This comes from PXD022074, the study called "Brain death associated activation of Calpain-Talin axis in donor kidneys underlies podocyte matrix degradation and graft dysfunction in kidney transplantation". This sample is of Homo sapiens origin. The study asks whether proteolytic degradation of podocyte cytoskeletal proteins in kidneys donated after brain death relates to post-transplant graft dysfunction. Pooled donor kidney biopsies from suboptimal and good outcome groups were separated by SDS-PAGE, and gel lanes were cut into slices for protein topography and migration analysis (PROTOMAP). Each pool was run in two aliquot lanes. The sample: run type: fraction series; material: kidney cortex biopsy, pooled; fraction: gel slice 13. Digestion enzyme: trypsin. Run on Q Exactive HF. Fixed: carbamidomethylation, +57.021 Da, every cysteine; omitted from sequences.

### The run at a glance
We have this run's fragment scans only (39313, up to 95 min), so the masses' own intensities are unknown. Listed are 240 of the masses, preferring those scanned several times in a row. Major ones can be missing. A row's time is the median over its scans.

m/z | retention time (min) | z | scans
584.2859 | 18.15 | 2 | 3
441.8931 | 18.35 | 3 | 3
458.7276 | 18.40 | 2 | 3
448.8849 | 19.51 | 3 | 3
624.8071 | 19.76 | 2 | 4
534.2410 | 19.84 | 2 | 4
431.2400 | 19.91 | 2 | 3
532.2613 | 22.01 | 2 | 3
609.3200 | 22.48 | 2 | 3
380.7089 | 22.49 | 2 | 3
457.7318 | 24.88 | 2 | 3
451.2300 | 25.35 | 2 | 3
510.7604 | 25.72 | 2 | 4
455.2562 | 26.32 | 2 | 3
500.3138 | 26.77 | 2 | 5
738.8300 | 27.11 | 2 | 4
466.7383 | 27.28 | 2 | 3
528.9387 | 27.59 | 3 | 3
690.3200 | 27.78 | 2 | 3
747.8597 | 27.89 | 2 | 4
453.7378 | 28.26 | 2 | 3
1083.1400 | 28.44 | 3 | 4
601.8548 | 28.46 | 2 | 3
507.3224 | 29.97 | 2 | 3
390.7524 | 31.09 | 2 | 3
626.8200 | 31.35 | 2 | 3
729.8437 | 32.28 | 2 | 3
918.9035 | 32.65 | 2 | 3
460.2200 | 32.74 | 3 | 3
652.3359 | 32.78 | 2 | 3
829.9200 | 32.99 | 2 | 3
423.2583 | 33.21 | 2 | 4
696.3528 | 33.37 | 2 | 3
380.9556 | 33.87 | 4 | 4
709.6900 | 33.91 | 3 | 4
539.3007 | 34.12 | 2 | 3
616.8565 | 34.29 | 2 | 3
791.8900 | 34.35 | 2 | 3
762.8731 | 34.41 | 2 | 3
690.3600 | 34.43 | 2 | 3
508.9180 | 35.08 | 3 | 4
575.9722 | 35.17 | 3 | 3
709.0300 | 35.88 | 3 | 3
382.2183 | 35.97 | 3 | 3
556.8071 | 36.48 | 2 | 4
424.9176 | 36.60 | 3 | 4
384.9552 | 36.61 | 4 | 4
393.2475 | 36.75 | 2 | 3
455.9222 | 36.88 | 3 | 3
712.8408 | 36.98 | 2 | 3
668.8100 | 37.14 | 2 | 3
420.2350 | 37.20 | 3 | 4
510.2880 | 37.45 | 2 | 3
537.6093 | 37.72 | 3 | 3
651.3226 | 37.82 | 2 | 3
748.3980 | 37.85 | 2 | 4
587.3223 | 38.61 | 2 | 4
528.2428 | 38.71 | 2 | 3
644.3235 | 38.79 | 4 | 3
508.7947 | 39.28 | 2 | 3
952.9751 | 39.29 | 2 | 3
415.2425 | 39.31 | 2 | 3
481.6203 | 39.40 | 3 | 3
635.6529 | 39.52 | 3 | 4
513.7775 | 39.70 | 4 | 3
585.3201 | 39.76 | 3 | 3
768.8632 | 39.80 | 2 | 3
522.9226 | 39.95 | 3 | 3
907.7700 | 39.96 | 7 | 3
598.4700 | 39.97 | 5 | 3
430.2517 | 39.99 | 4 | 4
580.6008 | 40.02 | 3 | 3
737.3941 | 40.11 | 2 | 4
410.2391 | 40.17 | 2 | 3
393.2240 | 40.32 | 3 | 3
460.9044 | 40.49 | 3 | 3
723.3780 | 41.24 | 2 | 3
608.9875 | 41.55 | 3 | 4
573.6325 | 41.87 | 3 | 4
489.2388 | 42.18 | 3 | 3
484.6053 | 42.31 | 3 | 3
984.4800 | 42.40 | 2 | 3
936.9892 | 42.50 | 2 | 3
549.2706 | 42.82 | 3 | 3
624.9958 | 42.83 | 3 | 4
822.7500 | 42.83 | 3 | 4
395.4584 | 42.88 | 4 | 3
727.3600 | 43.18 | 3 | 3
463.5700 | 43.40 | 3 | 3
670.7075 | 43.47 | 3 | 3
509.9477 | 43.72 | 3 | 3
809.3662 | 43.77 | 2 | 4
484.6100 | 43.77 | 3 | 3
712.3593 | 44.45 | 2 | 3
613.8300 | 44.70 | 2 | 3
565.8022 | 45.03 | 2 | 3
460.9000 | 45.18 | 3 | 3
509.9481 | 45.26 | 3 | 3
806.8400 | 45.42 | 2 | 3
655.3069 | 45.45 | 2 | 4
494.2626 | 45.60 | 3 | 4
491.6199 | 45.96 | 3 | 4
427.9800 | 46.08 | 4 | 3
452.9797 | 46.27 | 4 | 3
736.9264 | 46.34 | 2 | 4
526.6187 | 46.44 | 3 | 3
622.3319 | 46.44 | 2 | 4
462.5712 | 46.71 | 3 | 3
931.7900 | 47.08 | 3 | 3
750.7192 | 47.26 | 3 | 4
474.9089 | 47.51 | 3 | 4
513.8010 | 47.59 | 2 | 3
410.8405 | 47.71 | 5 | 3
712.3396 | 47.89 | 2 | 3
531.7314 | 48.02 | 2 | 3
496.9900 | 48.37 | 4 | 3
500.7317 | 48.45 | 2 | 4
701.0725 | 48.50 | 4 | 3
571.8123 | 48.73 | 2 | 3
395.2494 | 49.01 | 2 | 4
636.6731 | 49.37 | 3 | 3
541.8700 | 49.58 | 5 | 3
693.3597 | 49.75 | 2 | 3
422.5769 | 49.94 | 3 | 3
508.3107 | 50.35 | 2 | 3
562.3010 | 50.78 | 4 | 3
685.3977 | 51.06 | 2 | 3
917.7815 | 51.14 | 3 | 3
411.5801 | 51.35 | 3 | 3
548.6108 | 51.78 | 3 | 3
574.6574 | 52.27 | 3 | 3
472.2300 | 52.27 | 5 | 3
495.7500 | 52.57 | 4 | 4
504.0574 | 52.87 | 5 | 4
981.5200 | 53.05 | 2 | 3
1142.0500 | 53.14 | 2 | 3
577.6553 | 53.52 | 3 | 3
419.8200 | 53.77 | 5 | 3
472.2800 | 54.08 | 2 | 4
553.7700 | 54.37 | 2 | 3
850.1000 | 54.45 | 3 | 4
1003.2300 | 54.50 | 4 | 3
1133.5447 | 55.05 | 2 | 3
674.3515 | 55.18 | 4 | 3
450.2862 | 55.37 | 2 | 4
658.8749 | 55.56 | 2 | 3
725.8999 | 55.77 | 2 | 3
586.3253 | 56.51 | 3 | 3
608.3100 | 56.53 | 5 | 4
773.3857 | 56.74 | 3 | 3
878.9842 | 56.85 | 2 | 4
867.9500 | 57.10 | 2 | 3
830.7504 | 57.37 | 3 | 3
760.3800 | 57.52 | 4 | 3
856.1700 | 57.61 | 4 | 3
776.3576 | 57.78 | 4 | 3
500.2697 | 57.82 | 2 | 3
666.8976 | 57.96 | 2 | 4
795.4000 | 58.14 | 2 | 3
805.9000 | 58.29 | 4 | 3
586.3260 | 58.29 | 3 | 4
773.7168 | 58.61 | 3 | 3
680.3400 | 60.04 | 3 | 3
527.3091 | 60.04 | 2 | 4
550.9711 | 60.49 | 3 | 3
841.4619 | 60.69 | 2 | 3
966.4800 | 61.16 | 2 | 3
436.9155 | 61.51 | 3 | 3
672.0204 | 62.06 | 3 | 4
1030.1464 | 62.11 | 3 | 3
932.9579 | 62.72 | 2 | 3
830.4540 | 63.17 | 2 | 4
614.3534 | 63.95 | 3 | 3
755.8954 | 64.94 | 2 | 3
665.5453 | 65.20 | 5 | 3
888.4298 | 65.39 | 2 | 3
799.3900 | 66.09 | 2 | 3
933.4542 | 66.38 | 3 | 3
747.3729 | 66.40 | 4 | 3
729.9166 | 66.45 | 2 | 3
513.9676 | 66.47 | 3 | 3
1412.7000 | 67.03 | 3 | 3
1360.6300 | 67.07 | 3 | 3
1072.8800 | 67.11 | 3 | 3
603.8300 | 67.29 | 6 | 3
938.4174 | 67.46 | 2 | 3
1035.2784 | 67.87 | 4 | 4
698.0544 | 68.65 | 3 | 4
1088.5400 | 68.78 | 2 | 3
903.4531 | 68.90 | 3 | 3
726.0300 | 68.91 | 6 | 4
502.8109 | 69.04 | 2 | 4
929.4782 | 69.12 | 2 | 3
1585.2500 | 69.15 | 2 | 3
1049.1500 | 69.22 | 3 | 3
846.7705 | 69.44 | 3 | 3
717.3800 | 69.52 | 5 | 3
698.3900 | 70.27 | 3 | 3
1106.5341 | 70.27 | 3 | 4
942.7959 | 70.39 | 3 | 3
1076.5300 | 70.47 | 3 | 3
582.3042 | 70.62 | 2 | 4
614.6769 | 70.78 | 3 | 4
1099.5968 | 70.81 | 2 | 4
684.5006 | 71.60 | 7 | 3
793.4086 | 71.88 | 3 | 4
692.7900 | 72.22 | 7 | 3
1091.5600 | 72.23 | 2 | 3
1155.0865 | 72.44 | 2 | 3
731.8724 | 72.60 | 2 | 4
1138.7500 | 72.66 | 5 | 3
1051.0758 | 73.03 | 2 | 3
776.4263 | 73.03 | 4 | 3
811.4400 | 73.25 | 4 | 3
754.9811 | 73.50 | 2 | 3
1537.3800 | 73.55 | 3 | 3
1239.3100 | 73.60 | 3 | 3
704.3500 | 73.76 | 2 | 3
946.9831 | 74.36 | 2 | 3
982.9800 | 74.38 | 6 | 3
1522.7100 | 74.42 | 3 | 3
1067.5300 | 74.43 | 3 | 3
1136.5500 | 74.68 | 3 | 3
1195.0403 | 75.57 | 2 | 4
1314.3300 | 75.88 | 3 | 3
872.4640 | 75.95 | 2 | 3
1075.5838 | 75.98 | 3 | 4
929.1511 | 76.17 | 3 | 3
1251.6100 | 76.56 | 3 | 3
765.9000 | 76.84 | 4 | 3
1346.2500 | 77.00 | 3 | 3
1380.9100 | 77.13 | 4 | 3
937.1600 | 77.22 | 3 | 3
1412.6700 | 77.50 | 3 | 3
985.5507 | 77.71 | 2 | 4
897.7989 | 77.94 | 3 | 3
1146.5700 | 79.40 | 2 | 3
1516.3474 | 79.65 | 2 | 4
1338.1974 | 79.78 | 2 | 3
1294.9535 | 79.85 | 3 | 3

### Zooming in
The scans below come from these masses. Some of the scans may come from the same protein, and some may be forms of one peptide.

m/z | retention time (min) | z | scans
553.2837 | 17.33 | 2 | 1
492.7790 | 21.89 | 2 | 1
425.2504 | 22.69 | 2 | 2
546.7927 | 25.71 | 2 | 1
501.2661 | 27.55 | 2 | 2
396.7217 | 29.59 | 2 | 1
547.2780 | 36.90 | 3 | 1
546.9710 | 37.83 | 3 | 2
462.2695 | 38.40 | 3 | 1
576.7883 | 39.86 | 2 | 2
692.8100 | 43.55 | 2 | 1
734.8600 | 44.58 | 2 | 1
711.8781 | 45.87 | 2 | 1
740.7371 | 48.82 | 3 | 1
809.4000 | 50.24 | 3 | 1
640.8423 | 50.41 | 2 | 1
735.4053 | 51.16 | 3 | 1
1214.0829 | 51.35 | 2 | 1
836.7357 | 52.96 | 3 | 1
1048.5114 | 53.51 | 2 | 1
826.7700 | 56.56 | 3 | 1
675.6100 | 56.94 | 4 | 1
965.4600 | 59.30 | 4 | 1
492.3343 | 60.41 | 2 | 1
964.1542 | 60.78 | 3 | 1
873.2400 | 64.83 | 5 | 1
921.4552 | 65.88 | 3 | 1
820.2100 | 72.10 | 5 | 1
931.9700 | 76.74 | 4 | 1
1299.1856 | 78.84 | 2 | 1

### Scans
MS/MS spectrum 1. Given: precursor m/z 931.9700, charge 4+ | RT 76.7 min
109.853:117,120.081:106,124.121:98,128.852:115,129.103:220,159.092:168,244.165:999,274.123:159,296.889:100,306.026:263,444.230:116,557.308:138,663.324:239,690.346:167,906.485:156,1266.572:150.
Annotation:
244.165	y2
906.485	y7
444.230	b4
557.308	b5
129.103	y1-H2O
274.123	int(IC)
663.324	int(PFRFD)
120.081	immonium F
159.092	immonium W
Likeliest peptide: GIICLISVFGTHHNPAVWPDPEVYDPFRFDPK via the M+1 peak - 55%; alternatively GIICLISVFGTHHN[Deamidated]PAVWPDPEVYDPFRFDPK - 5%
Deamidation and a 13C precursor both add about 1 Da.
Protein: Cytochrome P450 4F3 (CYP4F3, Q08477), if the peptide is right

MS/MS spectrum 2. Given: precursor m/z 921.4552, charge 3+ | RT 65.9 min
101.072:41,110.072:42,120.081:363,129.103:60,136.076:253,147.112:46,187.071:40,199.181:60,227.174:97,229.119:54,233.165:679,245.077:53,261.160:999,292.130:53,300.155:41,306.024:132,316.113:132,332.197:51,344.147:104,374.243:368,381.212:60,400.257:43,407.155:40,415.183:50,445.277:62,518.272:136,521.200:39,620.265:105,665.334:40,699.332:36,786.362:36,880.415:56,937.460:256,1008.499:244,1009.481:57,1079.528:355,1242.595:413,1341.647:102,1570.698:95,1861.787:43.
Annotation:
147.112	y1
381.212	y3
518.272	y4
665.334	y5
880.415	y7
937.460	y8
1008.499	y9
1079.528	y10
1242.595	y11
1341.647	y12
1570.698	y14
261.160	b2
374.243	b3
129.103	y1-H2O
233.165	a2
187.071	int(AD)
199.181	int(LL-CO)
227.174	int(LL)
229.119	int(EV)
245.077	int(DE)
292.130	int(YQ)
300.155	int(LAD)
316.113	int(ADE)
344.147	int(DEV)
407.155	int(YQD)
415.183	int(ADEV)
445.277	int(FLLA)
521.200	int(YQDN)
101.072	immonium Q
110.072	immonium H
120.081	immonium F
136.076	immonium Y
Likeliest peptide: LFLLADEVYQDNVYAAGSQFHSFK - 99%
Protein: Alanine aminotransferase 1 (GPT, P24298)

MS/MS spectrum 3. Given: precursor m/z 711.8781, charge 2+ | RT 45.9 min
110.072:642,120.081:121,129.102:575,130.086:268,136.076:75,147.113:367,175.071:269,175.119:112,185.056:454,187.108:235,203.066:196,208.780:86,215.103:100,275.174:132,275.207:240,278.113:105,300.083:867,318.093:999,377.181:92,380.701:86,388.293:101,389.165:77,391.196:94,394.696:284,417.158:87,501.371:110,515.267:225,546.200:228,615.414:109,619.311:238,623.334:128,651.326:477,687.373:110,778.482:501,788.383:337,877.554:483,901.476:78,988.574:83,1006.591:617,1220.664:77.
Annotation:
147.113	y1
275.207	y2
388.293	y3
501.371	y4
615.414	y5
778.482	y6
877.554	y7
1006.591	y8
1220.664	y10
203.066	b2
318.093	b3
417.158	b4
546.200	b5
129.102	y1-H2O
130.086	y1-NH3
988.574	y8-H2O
185.056	b2-H2O
300.083	b3-H2O
175.071	a2
389.165	a4
187.108	int(DV-CO)
215.103	int(DV)
278.113	int(YN)
377.181	int(VYN)
391.196	int(YNI)
136.076	immonium Y
Likeliest peptide: DSDVEVYNIIKK - 99%
Protein: Serine hydroxymethyltransferase, cytosolic (SHMT1, P34896)

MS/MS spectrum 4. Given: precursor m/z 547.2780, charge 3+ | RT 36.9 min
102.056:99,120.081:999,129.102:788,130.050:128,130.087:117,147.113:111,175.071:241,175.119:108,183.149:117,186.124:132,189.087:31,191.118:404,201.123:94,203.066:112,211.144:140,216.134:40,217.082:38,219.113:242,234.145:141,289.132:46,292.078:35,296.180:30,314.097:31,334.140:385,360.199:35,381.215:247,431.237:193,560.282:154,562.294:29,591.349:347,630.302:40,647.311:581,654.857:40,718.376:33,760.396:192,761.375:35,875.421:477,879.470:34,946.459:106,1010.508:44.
Annotation:
147.113	y1
234.145	y2
381.215	y3
591.349	y5
296.180	y5 2+
879.470	y7
1010.508	y8
562.294	y9 2+
654.857	y11 2+
203.066	b2
630.302	b6
129.102	y1-H2O
130.087	y1-NH3
216.134	y2-H2O
431.237	y7-H2O 2+
314.097	b3-H2O
175.071	a2
102.056	immonium E
120.081	immonium F
Likeliest peptide: DSEGKLMCKPIFSK - 99%
Protein: Eukaryotic translation initiation factor 2 subunit 3 (EIF2S3, P41091)
Probable co-eluting peptide: FADLSEAANR, charge 2, m/z 547.27; its peaks: y1 175.119, b2 219.113, b3 334.140, y3 360.199, y5 560.282, y6 647.311, y7 760.396, y8 875.421, y9 946.459

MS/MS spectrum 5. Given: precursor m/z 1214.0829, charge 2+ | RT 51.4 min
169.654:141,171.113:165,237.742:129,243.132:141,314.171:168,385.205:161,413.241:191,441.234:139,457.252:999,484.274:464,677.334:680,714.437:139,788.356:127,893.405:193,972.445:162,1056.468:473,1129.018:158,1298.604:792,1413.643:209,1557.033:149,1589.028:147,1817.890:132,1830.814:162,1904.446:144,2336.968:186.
Annotation:
457.252	y4
677.334	y6
893.405	y8
1056.468	y9
1298.604	y11
1413.643	y12
1830.814	y16
972.445	y17 2+
1129.018	y20 2+
171.113	b2
413.241	b4
484.274	b5
788.356	y7-H2O
243.132	int(LE)
314.171	int(LEA)
Likeliest peptide: AVLEALGSCLN[Deamidated]NKYSEGYPGQR - 90%
Protein: Serine hydroxymethyltransferase, cytosolic (SHMT1, P34896)

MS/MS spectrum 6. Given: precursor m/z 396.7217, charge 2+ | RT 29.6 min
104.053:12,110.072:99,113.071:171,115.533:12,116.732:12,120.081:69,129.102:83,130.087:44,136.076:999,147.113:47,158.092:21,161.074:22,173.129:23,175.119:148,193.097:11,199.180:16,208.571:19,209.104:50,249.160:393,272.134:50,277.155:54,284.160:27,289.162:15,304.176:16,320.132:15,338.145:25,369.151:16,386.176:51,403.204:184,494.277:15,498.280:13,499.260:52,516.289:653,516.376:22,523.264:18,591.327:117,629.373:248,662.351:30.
Annotation:
175.119	y1
289.162	y2
403.204	y4
516.289	y5
277.155	b2
158.092	y1-NH3
272.134	y2-NH3
386.176	y4-NH3
499.260	y5-NH3
249.160	a2
136.076	immonium Y
Likeliest peptide: LYLGGNR - 85%
Protein: Leucine-rich repeat-containing protein 10B (LRRC10B, A6NIK2)

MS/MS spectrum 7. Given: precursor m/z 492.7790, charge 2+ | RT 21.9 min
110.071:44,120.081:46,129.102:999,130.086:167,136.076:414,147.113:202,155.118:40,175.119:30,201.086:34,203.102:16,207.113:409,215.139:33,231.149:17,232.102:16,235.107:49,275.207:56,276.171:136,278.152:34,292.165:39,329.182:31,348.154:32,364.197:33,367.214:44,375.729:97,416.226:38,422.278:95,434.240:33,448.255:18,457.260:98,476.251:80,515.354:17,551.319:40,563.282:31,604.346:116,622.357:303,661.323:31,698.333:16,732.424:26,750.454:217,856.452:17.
Annotation:
147.113	y1
275.207	y2
422.278	y3
551.319	y4
622.357	y5
750.454	y6
375.729	y6 2+
457.260	y7 2+
235.107	b2
434.240	b4
563.282	b5
129.102	y1-H2O
130.086	y1-NH3
604.346	y5-H2O
367.214	y6-NH3 2+
448.255	y7-H2O 2+
416.226	b4-H2O
207.113	a2
201.086	int(AE)
276.171	int(FK)
292.165	int(YK)
329.182	int(KAE)
348.154	int(AEF)
476.251	int(KAEF)
120.081	immonium F
136.076	immonium Y
Likeliest peptide: AYKAEFKK - 99%
Protein: Annexin A11 (ANXA11, P50995)

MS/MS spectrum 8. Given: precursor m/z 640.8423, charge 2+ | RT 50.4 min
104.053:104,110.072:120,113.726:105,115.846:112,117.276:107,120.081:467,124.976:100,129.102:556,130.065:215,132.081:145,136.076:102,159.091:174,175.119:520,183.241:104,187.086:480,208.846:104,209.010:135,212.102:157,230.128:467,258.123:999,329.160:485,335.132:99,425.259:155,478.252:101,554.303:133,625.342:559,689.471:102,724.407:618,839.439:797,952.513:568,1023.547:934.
Annotation:
175.119	y1
425.259	y3
554.303	y4
625.342	y5
724.407	y6
839.439	y7
952.513	y8
1023.547	y9
258.123	b2
329.160	b3
230.128	a2
110.072	immonium H
159.091	immonium W
Likeliest peptide: AWALDVAELHR - 99%
Protein: Alanine aminotransferase 1 (GPT, P24298)

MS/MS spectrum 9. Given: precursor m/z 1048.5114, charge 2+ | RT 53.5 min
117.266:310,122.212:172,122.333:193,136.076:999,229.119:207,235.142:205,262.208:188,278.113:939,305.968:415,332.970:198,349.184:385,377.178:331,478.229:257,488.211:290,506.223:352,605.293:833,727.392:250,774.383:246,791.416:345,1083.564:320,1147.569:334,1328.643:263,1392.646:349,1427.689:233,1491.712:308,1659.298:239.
Annotation:
791.416	y6
1147.569	y10
1392.646	y12
1491.712	y13
278.113	b3
377.178	b4
506.223	b5
605.293	b6
774.383	y6-NH3
488.211	b5-H2O
349.184	a4
478.229	a5
229.119	int(VE)
136.076	immonium Y
Likeliest peptide: GGYVEVVNMDAAVQQQM[Oxidation]LK - 90%
Protein: Alanine aminotransferase 1 (GPT, P24298)

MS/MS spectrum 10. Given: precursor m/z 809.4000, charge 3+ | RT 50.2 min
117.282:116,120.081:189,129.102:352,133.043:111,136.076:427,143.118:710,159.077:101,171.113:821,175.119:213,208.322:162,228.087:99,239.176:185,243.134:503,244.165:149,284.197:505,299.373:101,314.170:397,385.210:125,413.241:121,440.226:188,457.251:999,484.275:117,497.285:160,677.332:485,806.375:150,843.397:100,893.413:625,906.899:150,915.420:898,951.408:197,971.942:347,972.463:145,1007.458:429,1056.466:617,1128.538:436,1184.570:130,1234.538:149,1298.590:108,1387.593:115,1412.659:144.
Compared with scan 5, this peptide measures about 0.97 Da lighter. The peaks in common include scan 5's b2, b4, b5, y4, y6, y8, y9 and y11. Moved by the same mass, divided by the ion's charge: scan 5's y12 to 1412.659, y17 2+ to 971.942, y20 2+ to 1128.538.
Annotation:
175.119	y1
457.251	y4
677.332	y6
806.375	y7
893.413	y8
1056.466	y9
1184.570	y10
1298.590	y11
1412.659	y12
843.397	y14 2+
915.420	y16 2+
971.942	y17 2+
1007.458	y18 2+
1128.538	y20 2+
171.113	b2
284.197	b3
413.241	b4
484.275	b5
440.226	y4-NH3
906.899	y16-NH3 2+
143.118	a2
243.134	int(LE)
314.170	int(LEA)
133.043	immonium C(cam)
136.076	immonium Y
Likeliest peptide: AVLEALGSCLNNKYSEGYPGQR - 99%
Protein: Serine hydroxymethyltransferase, cytosolic (SHMT1, P34896)

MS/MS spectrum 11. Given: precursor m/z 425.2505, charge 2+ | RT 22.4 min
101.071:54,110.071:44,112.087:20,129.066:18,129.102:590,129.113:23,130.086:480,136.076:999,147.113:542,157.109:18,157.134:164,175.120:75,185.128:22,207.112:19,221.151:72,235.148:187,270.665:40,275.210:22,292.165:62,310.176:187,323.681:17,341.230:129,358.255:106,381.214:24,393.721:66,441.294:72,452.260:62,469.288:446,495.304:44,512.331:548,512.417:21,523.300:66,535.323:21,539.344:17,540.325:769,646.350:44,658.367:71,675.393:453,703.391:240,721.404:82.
Annotation:
147.113	y1
310.176	y2
381.214	y3
341.230	b3
469.288	b4
235.148	b4 2+
540.325	b5
270.665	b5 2+
703.391	b6
129.102	y1-H2O
130.086	y1-NH3
292.165	y2-H2O
452.260	b4-NH3
523.300	b5-NH3
129.113	a1
441.294	a4
512.331	a5
675.393	a6
157.134	int(AL-CO)
185.128	int(AL)
101.071	immonium Q
112.087	immonium R-NH3
136.076	immonium Y
Likeliest peptide: RALQAYK - 80%
Protein: Serine hydroxymethyltransferase, cytosolic (SHMT1, P34896), if the peptide is right

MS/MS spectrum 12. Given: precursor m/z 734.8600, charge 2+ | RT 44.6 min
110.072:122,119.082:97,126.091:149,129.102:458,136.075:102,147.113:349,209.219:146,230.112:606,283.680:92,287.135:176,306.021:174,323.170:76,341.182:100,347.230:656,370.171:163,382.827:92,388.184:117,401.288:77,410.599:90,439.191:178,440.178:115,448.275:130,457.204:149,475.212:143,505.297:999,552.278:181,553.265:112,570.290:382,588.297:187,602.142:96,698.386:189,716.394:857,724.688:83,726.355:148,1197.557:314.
Annotation: no assignments
Likeliest peptide: no peptide assigned

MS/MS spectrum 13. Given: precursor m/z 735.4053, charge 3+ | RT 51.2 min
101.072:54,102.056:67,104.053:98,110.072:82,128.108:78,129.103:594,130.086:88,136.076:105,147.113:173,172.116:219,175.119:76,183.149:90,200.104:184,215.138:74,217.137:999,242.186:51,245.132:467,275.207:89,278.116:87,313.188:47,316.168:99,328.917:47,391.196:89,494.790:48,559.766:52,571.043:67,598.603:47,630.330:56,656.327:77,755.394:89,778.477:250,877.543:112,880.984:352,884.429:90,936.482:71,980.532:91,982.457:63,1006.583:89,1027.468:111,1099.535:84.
Against scan 3, the neutral mass is about 781.45 Da heavier. Recurring here: that scan's y1, y2, y6, y7 and y8. Moved by the same mass: that scan's b3 to 1099.535 (b10 here).
Annotation:
147.113	y1
275.207	y2
778.477	y6
877.543	y7
1006.583	y8
880.984	y15 2+
980.532	y17 2+
245.132	b2
316.168	b3
1099.535	b10
129.103	y1-H2O
130.086	y1-NH3
494.790	y8-H2O 2+
217.137	a2
200.104	int(AQ)
242.186	int(LK)
391.196	int(YNI)
102.056	immonium E
104.053	immonium M
136.076	immonium Y
Likeliest peptide: MLAQPLKDSDVEVYNIIKK - 99%
Protein: Serine hydroxymethyltransferase, cytosolic (SHMT1, P34896)

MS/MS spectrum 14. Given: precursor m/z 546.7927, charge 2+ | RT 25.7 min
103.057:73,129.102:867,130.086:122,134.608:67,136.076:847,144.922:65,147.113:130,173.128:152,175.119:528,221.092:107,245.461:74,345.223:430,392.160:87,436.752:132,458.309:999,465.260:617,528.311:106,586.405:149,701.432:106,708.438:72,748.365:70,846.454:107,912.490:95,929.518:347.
Annotation:
175.119	y1
345.223	y3
458.309	y4
586.405	y5
701.432	y6
436.752	y8 2+
929.518	y9
465.260	y9 2+
221.092	b2
392.160	b4
748.365	b7
912.490	y9-NH3
136.076	immonium Y
Likeliest peptide: YGGNDKIAVR - 99%
Protein: Intracellular hyaluronan-binding protein 4 (HABP4, Q5JVS0)

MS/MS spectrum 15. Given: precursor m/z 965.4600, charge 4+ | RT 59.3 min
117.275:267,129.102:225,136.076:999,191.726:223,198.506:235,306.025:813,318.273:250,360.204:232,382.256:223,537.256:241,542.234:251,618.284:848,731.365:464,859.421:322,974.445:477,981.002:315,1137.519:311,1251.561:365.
Annotation:
360.204	y3
618.284	y5
731.365	y6
859.421	y7
974.445	y8
1137.519	y9
1251.561	y10
981.002	b17 2+
136.076	immonium Y
Likeliest peptide: KISATSIFFESM[Oxidation]PYKVN[Deamidated]PDTGYINYDQLEENAR via the M+1 peak - 70%; alternatively KISATSIFFESM[Oxidation]PYKVNPDTGYINYDQLEENAR via the M+2 peak - 15%
Deamidation and a 13C precursor both add about 1 Da.
Protein: Serine hydroxymethyltransferase, cytosolic (SHMT1, P34896)

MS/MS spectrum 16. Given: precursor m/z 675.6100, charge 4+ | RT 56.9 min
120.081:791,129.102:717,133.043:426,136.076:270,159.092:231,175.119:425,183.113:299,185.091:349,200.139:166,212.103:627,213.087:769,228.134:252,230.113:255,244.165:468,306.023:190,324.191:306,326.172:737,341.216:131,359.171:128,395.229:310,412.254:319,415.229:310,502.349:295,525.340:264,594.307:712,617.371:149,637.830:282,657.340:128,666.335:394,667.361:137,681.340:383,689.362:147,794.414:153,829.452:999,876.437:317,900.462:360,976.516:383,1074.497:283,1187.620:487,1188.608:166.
Annotation:
175.119	y1
502.349	y4
617.371	y5
829.452	y7
415.229	y7 2+
976.516	y8
1187.620	y10
594.307	y10 2+
637.830	y11 2+
681.340	y12 2+
794.414	y14 2+
900.462	y16 2+
228.134	b2
341.216	b3
412.254	b4
525.340	b5
324.191	b3-NH3
395.229	b4-NH3
667.361	b6-H2O
200.139	a2
185.091	int(SP)
212.103	int(NP)
213.087	int(PD)
326.172	int(PDL)
359.171	int(PNF)
120.081	immonium F
133.043	immonium C(cam)
Likeliest peptide: QVLALCVNPDLLSSPNFPDDAKKR via the M+2 peak - 95%; alternatively QVLALCVN[Deamidated]PDLLSSPNFPDDAKKR via the M+1 peak - 5%
Deamidation and a 13C precursor both add about 1 Da.
Protein: Alanine aminotransferase 1 (GPT, P24298)

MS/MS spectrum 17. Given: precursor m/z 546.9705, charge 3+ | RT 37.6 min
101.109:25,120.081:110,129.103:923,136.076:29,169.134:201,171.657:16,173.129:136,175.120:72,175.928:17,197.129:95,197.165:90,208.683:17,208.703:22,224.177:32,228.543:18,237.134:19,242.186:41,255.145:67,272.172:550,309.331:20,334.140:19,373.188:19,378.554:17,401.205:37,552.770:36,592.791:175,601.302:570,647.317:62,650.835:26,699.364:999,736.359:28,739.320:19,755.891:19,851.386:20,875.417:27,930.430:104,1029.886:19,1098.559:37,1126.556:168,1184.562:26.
Annotation:
175.120	y1
272.172	y2
736.359	y6
851.386	y7
552.770	y9 2+
601.302	y10 2+
650.835	y11 2+
699.364	y12 2+
755.891	y13 2+
242.186	b2
255.145	y2-NH3
1184.562	y10-NH3
592.791	y10-NH3 2+
224.177	b2-H2O
101.109	a1
169.134	int(PV-CO)
197.129	int(PV)
120.081	immonium F
Likeliest peptide: KIPVPPRDFTSEPR - 99%
Protein: Eukaryotic translation initiation factor 2 subunit 3 (EIF2S3, P41091) (or a close relative)

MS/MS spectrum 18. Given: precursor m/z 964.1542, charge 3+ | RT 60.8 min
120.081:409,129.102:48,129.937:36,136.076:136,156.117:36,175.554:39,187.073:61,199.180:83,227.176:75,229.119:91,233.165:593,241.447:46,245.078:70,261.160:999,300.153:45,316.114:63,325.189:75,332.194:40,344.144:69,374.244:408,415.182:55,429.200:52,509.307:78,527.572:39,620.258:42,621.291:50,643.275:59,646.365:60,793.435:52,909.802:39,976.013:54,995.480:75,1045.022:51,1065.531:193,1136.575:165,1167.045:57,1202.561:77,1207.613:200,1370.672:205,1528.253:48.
Relative to scan 2, this peptide measures about 128.10 Da heavier. Recurring here: scan 2's b2 and b3. Shifted by that mass: scan 2's y3 to 509.307 (y4 here), y4 to 646.365 (y5 here), y5 to 793.435 (y6 here), y9 to 1136.575 (y10 here), y10 to 1207.613 (y11 here).
Annotation:
509.307	y4
646.365	y5
793.435	y6
1065.531	y9
1136.575	y10
1207.613	y11
1370.672	y12
995.480	y17 2+
1045.022	y18 2+
1167.045	y20 2+
1202.561	y21 2+
261.160	b2
374.244	b3
129.102	y1-H2O
233.165	a2
187.073	int(AD)
199.180	int(LL-CO)
227.176	int(LL)
229.119	int(EV)
245.078	int(DE)
300.153	int(LAD)
316.114	int(ADE)
344.144	int(DEV)
415.182	int(ADEV)
429.200	int(LADE)
120.081	immonium F
136.076	immonium Y
Likeliest peptide: LFLLADEVYQDNVYAAGSQFHSFKK - 99%
Protein: Alanine aminotransferase 1 (GPT, P24298)

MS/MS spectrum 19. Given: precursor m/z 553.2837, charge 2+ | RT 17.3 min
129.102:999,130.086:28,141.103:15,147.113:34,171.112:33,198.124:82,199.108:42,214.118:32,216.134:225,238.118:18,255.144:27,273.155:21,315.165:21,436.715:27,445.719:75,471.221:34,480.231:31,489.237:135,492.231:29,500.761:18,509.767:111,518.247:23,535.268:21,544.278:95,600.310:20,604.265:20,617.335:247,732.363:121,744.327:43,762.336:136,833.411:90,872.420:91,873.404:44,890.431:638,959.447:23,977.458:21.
Annotation:
147.113	y1
617.335	y6
732.363	y7
833.411	y8
890.431	y9
445.719	y9 2+
509.767	y10 2+
216.134	b2
273.155	b3
959.447	b10
480.231	b10 2+
129.102	y1-H2O
130.086	y1-NH3
600.310	y6-NH3
872.420	y9-H2O
873.404	y9-NH3
436.715	y9-H2O 2+
500.761	y10-H2O 2+
198.124	b2-H2O
199.108	b2-NH3
255.144	b3-H2O
471.221	b5-H2O
544.278	parent-H2O 2+
Likeliest peptide: SKGTDGGRAEK - 99%
Protein: Serine hydroxymethyltransferase, cytosolic (SHMT1, P34896)

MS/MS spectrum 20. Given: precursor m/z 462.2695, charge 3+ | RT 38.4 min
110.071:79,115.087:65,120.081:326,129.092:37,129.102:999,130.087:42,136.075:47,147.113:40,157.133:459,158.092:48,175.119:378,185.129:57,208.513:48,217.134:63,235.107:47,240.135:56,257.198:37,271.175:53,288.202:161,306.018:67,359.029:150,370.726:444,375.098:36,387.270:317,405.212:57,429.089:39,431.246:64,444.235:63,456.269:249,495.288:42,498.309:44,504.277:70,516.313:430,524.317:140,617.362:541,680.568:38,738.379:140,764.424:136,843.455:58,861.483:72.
Annotation:
175.119	y1
288.202	y2
387.270	y3
516.313	y4
617.362	y5
764.424	y6
861.483	y7
431.246	y7 2+
495.288	y8 2+
524.317	b5
158.092	y1-NH3
271.175	y2-NH3
498.309	y4-H2O
240.135	a3
456.269	parent-H2O 3+
257.198	int(KK)
120.081	immonium F
Likeliest peptide: [Gln->pyro-Glu]-QGVKKPFTEVIR - 99%
Protein: Alanine aminotransferase 1 (GPT, P24298)

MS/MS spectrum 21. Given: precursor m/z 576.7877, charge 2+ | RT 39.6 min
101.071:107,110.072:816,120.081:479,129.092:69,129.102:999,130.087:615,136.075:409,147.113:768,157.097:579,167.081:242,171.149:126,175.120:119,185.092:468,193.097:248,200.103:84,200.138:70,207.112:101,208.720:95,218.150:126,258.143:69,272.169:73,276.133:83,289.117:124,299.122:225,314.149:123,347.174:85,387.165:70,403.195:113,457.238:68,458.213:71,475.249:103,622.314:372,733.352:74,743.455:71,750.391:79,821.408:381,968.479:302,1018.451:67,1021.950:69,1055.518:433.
Annotation:
147.113	y1
475.249	y4
622.314	y5
750.391	y6
821.408	y7
968.479	y8
1055.518	y9
185.092	b2
403.195	b4
129.102	y1-H2O
130.087	y1-NH3
258.143	y2-H2O
457.238	y4-H2O
733.352	y6-NH3
167.081	b2-H2O
314.149	b3-H2O
157.097	a2
200.103	int(AQ)
276.133	int(QF)
101.071	immonium Q
120.081	immonium F
Likeliest peptide: PSFAQFQAEK - 99%
Protein: Alanine aminotransferase 1 (GPT, P24298)

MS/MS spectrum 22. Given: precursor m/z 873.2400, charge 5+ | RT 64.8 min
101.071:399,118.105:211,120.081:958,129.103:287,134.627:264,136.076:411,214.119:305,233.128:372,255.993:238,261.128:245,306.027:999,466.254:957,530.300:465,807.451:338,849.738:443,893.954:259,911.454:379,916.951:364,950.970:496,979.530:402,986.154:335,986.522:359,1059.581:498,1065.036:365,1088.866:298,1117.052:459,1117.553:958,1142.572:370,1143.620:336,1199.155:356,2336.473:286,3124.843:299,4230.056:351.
Annotation:
466.254	y4
807.451	y7
979.530	y9
1117.052	y21 2+
1059.581	b9
530.300	b9 2+
893.954	b15 2+
950.970	b16 2+
1065.036	b18 2+
101.071	immonium Q
120.081	immonium F
136.076	immonium Y
1117.553	y21 2+ iso1
Likeliest peptide: RALQAYKLDPQCWGVNVQ[Deamidated]PYSGSPANFAVYTALVEPHGR via the M+1 peak - 40%; alternatively RALQAYKLDPQCWGVNVQPYSGSPANFAVYTALVEPHGR via the M+2 peak - 15%; alternatively RALQAYKLDPQCWGVN[Deamidated]VQPYSGSPANFAVYTALVEPHGR via the M+1 peak - 5%
Deamidation and a 13C precursor both add about 1 Da.
Protein: Serine hydroxymethyltransferase, cytosolic (SHMT1, P34896), if the peptide is right

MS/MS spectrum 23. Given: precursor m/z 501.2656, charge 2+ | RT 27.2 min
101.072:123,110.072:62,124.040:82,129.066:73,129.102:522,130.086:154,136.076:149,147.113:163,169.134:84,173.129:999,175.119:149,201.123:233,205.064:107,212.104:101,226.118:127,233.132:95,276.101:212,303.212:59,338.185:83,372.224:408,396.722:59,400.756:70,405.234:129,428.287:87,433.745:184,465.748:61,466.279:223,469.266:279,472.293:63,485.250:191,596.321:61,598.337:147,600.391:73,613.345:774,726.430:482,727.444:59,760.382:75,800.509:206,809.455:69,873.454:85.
Annotation:
147.113	y1
303.212	y2
466.279	y3
613.345	y4
726.430	y5
465.748	y7 2+
129.066	b2
276.101	b3
129.102	y1-H2O
130.086	y1-NH3
596.321	y4-NH3
433.745	y7-CH4SO 2+
212.104	b3-CH4SO
101.072	a2
469.266	parent-CH4SO 2+
136.076	immonium Y
Likeliest peptide: AGM[Oxidation]IFYRK - 99%
Protein: Serine hydroxymethyltransferase, cytosolic (SHMT1, P34896)

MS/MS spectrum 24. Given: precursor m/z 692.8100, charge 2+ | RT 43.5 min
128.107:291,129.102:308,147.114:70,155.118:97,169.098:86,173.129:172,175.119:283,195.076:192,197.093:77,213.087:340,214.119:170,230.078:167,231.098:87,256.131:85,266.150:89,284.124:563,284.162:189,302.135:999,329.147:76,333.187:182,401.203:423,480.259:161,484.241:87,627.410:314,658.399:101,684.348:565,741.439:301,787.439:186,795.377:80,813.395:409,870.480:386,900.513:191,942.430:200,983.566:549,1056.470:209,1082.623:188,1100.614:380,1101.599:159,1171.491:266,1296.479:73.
Annotation: no assignments
Likeliest peptide: no confident match

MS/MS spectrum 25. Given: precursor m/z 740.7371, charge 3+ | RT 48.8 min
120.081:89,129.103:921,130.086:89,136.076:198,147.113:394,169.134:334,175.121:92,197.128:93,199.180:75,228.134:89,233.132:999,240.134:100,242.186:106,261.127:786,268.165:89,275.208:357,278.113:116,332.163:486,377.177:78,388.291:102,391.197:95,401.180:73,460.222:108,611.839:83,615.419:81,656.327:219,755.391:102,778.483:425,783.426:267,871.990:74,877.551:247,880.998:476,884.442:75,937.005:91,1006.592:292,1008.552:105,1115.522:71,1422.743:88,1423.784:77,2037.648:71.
Against scan 13, this peptide measures about 16.00 Da heavier. Recurring here: that scan's y1, y2, y6, y7, y8 and y15 2+. Shifted by that mass: scan 13's b2 to 261.127, b3 to 332.163.
Annotation:
147.113	y1
275.208	y2
388.291	y3
615.419	y5
778.483	y6
877.551	y7
1006.592	y8
1422.743	y12
880.998	y15 2+
261.127	b2
332.163	b3
460.222	b4
129.103	y1-H2O
130.086	y1-NH3
871.990	y15-H2O 2+
197.128	b2-CH4SO
268.165	b3-CH4SO
233.132	a2
228.134	int(NI)
242.186	int(LK)
278.113	int(YN)
391.197	int(YNI)
656.327	int(PLKDSD)
136.076	immonium Y
Likeliest peptide: M[Oxidation]LAQPLKDSDVEVYNIIKK - 99%
Protein: Serine hydroxymethyltransferase, cytosolic (SHMT1, P34896)

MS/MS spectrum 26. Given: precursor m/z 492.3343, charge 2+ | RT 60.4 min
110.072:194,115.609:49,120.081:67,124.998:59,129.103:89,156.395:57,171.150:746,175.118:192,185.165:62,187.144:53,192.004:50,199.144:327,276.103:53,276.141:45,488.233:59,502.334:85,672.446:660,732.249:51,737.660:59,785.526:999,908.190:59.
Annotation:
175.118	y1
502.334	y4
672.446	y6
785.526	y7
199.144	b2
171.150	a2
Likeliest peptide: VVLGLTLLR - 98%
Protein: Cytochrome P450 4F3 (CYP4F3, Q08477)

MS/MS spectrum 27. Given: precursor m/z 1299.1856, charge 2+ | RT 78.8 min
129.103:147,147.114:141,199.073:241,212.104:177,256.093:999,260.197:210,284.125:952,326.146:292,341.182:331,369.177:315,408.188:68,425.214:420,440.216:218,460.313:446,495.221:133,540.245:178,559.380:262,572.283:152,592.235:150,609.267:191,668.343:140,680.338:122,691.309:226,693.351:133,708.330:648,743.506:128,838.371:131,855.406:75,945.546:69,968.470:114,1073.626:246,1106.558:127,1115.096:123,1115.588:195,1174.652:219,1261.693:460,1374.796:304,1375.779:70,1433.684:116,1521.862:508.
Annotation:
147.114	y1
260.197	y2
460.313	y4
559.380	y5
743.506	y7
945.546	y9
1073.626	y11
1174.652	y12
1261.693	y13
1374.796	y14
1521.862	y15
1115.096	y22 2+
199.073	b2
256.093	b3
369.177	b4
129.103	y1-H2O
1106.558	y22-NH3 2+
341.182	a4
212.104	int(PN)
284.125	int(PAD)
326.146	int(PNN)
425.214	int(PNNV)
495.221	int(PADPN)
572.283	int(PNNVF)
609.267	int(PADPNN)
Likeliest peptide: [Delta:H(2)C(2)]-DGGIPADPNNVFLSTGASDAIVTVLK - 75%
Protein: Alanine aminotransferase 1 (GPT, P24298), if the peptide is right

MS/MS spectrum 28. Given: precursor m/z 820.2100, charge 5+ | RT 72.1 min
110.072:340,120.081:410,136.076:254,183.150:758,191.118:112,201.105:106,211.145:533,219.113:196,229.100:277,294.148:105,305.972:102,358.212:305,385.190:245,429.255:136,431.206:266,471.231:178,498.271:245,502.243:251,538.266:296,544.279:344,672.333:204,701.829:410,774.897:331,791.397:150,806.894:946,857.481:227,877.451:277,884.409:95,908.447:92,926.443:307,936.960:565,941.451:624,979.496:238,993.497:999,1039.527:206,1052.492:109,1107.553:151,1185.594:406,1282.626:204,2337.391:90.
Annotation:
294.148	y2
431.206	y3
502.243	y4
941.451	y8
471.231	y8 2+
806.894	y14 2+
538.266	y14 3+
672.333	y18 3+
219.113	b2
926.443	b10
1039.527	b11
701.829	b14 2+
908.447	b17 2+
936.960	b18 2+
993.497	b19 2+
877.451	y8-CH4SO
1052.492	y9-NH3
774.897	y14-CH4SO 2+
201.105	b2-H2O
1282.626	b25-H2O 2+
191.118	a2
183.150	int(IP-CO)
211.145	int(IP)
358.212	int(PLF)
544.279	int(PLFAD)
110.072	immonium H
120.081	immonium F
136.076	immonium Y
Likeliest peptide: AFITHGGANGIYEAIYHGIPM[Oxidation]VGVPLFADQPDNIAHM[Oxidation]K - 90%
Protein: UDP-glucuronosyltransferase 2B4 (UGT2B4, P06133)

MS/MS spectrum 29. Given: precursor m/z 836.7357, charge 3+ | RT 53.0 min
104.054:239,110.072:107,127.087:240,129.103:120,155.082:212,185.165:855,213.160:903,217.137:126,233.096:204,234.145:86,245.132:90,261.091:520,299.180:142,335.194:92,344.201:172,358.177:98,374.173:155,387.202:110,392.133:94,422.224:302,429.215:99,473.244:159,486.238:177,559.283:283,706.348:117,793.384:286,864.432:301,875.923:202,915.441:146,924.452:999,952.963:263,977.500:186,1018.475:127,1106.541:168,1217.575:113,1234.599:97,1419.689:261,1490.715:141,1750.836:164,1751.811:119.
Annotation:
234.145	y2
335.194	y3
422.224	y4
559.283	y5
706.348	y6
793.384	y7
864.432	y8
977.500	y9
1106.541	y10
1234.599	y11
1419.689	y13
1490.715	y14
1750.836	y16
875.923	y16 2+
924.452	y17 2+
952.963	y18 2+
213.160	b2
344.201	b3
473.244	b4
1018.475	b9
129.103	y1-H2O
1217.575	y11-NH3
915.441	y17-H2O 2+
185.165	a2
127.087	int(GP-CO)
155.082	int(GP)
217.137	int(LM-CO)
233.096	int(ME-CO)
245.132	int(LM)
261.091	int(ME)
358.177	int(PPY)
374.173	int(LME)
392.133	int(MEM)
429.215	int(PPYA)
486.238	int(PPYAG)
104.054	immonium M
110.072	immonium H
Likeliest peptide: VLMEMGPPYAGQQELASFHSTSK - 99%
Protein: Alanine aminotransferase 1 (GPT, P24298)

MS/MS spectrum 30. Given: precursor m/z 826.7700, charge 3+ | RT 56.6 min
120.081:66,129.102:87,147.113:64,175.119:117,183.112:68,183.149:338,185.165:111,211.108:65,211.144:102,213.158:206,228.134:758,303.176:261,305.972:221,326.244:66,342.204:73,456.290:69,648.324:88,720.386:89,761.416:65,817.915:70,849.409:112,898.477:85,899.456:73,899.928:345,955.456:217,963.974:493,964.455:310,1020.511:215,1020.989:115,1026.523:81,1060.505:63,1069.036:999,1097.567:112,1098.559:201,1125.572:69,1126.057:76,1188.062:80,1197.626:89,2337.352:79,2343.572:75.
Annotation: no assignments
Likeliest peptide: no confident match

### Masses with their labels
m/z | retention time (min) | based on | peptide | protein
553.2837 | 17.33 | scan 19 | SKGTDGGRAEK | SHMT1
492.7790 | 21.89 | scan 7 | AYKAEFKK | ANXA11
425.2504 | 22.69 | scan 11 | RALQAYK (uncertain) | SHMT1, if the peptide is right
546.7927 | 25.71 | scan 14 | YGGNDKIAVR | HABP4
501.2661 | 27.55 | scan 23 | AGM[Oxidation]IFYRK | SHMT1
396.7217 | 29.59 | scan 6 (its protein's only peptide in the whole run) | LYLGGNR | LRRC10B (rests on one peptide)
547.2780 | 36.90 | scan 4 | DSEGKLMCKPIFSK | EIF2S3
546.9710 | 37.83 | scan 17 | KIPVPPRDFTSEPR | EIF2S3 (or a close relative)
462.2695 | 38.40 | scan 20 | [Gln->pyro-Glu]-QGVKKPFTEVIR | GPT
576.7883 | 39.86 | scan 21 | PSFAQFQAEK | GPT
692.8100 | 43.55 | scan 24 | unlabelled | -
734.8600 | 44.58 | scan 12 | unlabelled | -
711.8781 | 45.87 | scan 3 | DSDVEVYNIIKK | SHMT1
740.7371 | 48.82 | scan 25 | M[Oxidation]LAQPLKDSDVEVYNIIKK | SHMT1
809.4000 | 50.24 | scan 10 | AVLEALGSCLNNKYSEGYPGQR | SHMT1
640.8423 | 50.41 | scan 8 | AWALDVAELHR | GPT
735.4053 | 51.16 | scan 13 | MLAQPLKDSDVEVYNIIKK | SHMT1
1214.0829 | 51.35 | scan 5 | AVLEALGSCLN[Deamidated]NKYSEGYPGQR | SHMT1
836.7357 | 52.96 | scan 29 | VLMEMGPPYAGQQELASFHSTSK | GPT
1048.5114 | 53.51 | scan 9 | GGYVEVVNMDAAVQQQM[Oxidation]LK | GPT
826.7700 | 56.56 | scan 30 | unlabelled | -
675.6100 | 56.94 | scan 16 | QVLALCVNPDLLSSPNFPDDAKKR via the M+2 peak | GPT
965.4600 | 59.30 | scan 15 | KISATSIFFESM[Oxidation]PYKVN[Deamidated]PDTGYINYDQLEENAR via the M+1 peak (uncertain) | SHMT1
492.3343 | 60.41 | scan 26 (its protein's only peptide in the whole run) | VVLGLTLLR | CYP4F3 (rests on one peptide)
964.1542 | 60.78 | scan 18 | LFLLADEVYQDNVYAAGSQFHSFKK | GPT
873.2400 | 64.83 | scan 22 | RALQAYKLDPQCWGVNVQ[Deamidated]PYSGSPANFAVYTALVEPHGR via the M+1 peak (only a guess) | SHMT1, if the peptide is right
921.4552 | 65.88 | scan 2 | LFLLADEVYQDNVYAAGSQFHSFK | GPT
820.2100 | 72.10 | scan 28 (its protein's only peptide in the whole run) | AFITHGGANGIYEAIYHGIPM[Oxidation]VGVPLFADQPDNIAHM[Oxidation]K | UGT2B4 (rests on one peptide)
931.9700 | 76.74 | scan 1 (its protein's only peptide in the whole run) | GIICLISVFGTHHNPAVWPDPEVYDPFRFDPK via the M+1 peak (uncertain) | CYP4F3, if the peptide is right (rests on one peptide)
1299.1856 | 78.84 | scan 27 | [Delta:H(2)C(2)]-DGGIPADPNNVFLSTGASDAIVTVLK (uncertain) | GPT, if the peptide is right

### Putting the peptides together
- Scans 2, 8, 9, 16, 18, 20, 21 and 29: 8 peptides of Alanine aminotransferase 1 (GPT, P24298). These scans cover residues 54-65, 84-107, 213-223, 267-314, 324-342 and 370-379 of its 496 residues. Scan 27 may belong here too.
- Scans 3, 5, 10, 13, 15, 19, 23 and 25: 6 peptides of Serine hydroxymethyltransferase, cytosolic (SHMT1, P34896). These scans cover residues 21-39, 60-81, 159-191, 264-271 and 365-375 of its 483 residues. Scans 11 and 22 may belong here too.
- Scans 4 and 17: 2 peptides of Eukaryotic translation initiation factor 2 subunit 3 (EIF2S3, P41091). These scans cover residues 242-255 and 304-317 of its 472 residues. 1 of the peptides could also come from a close relative.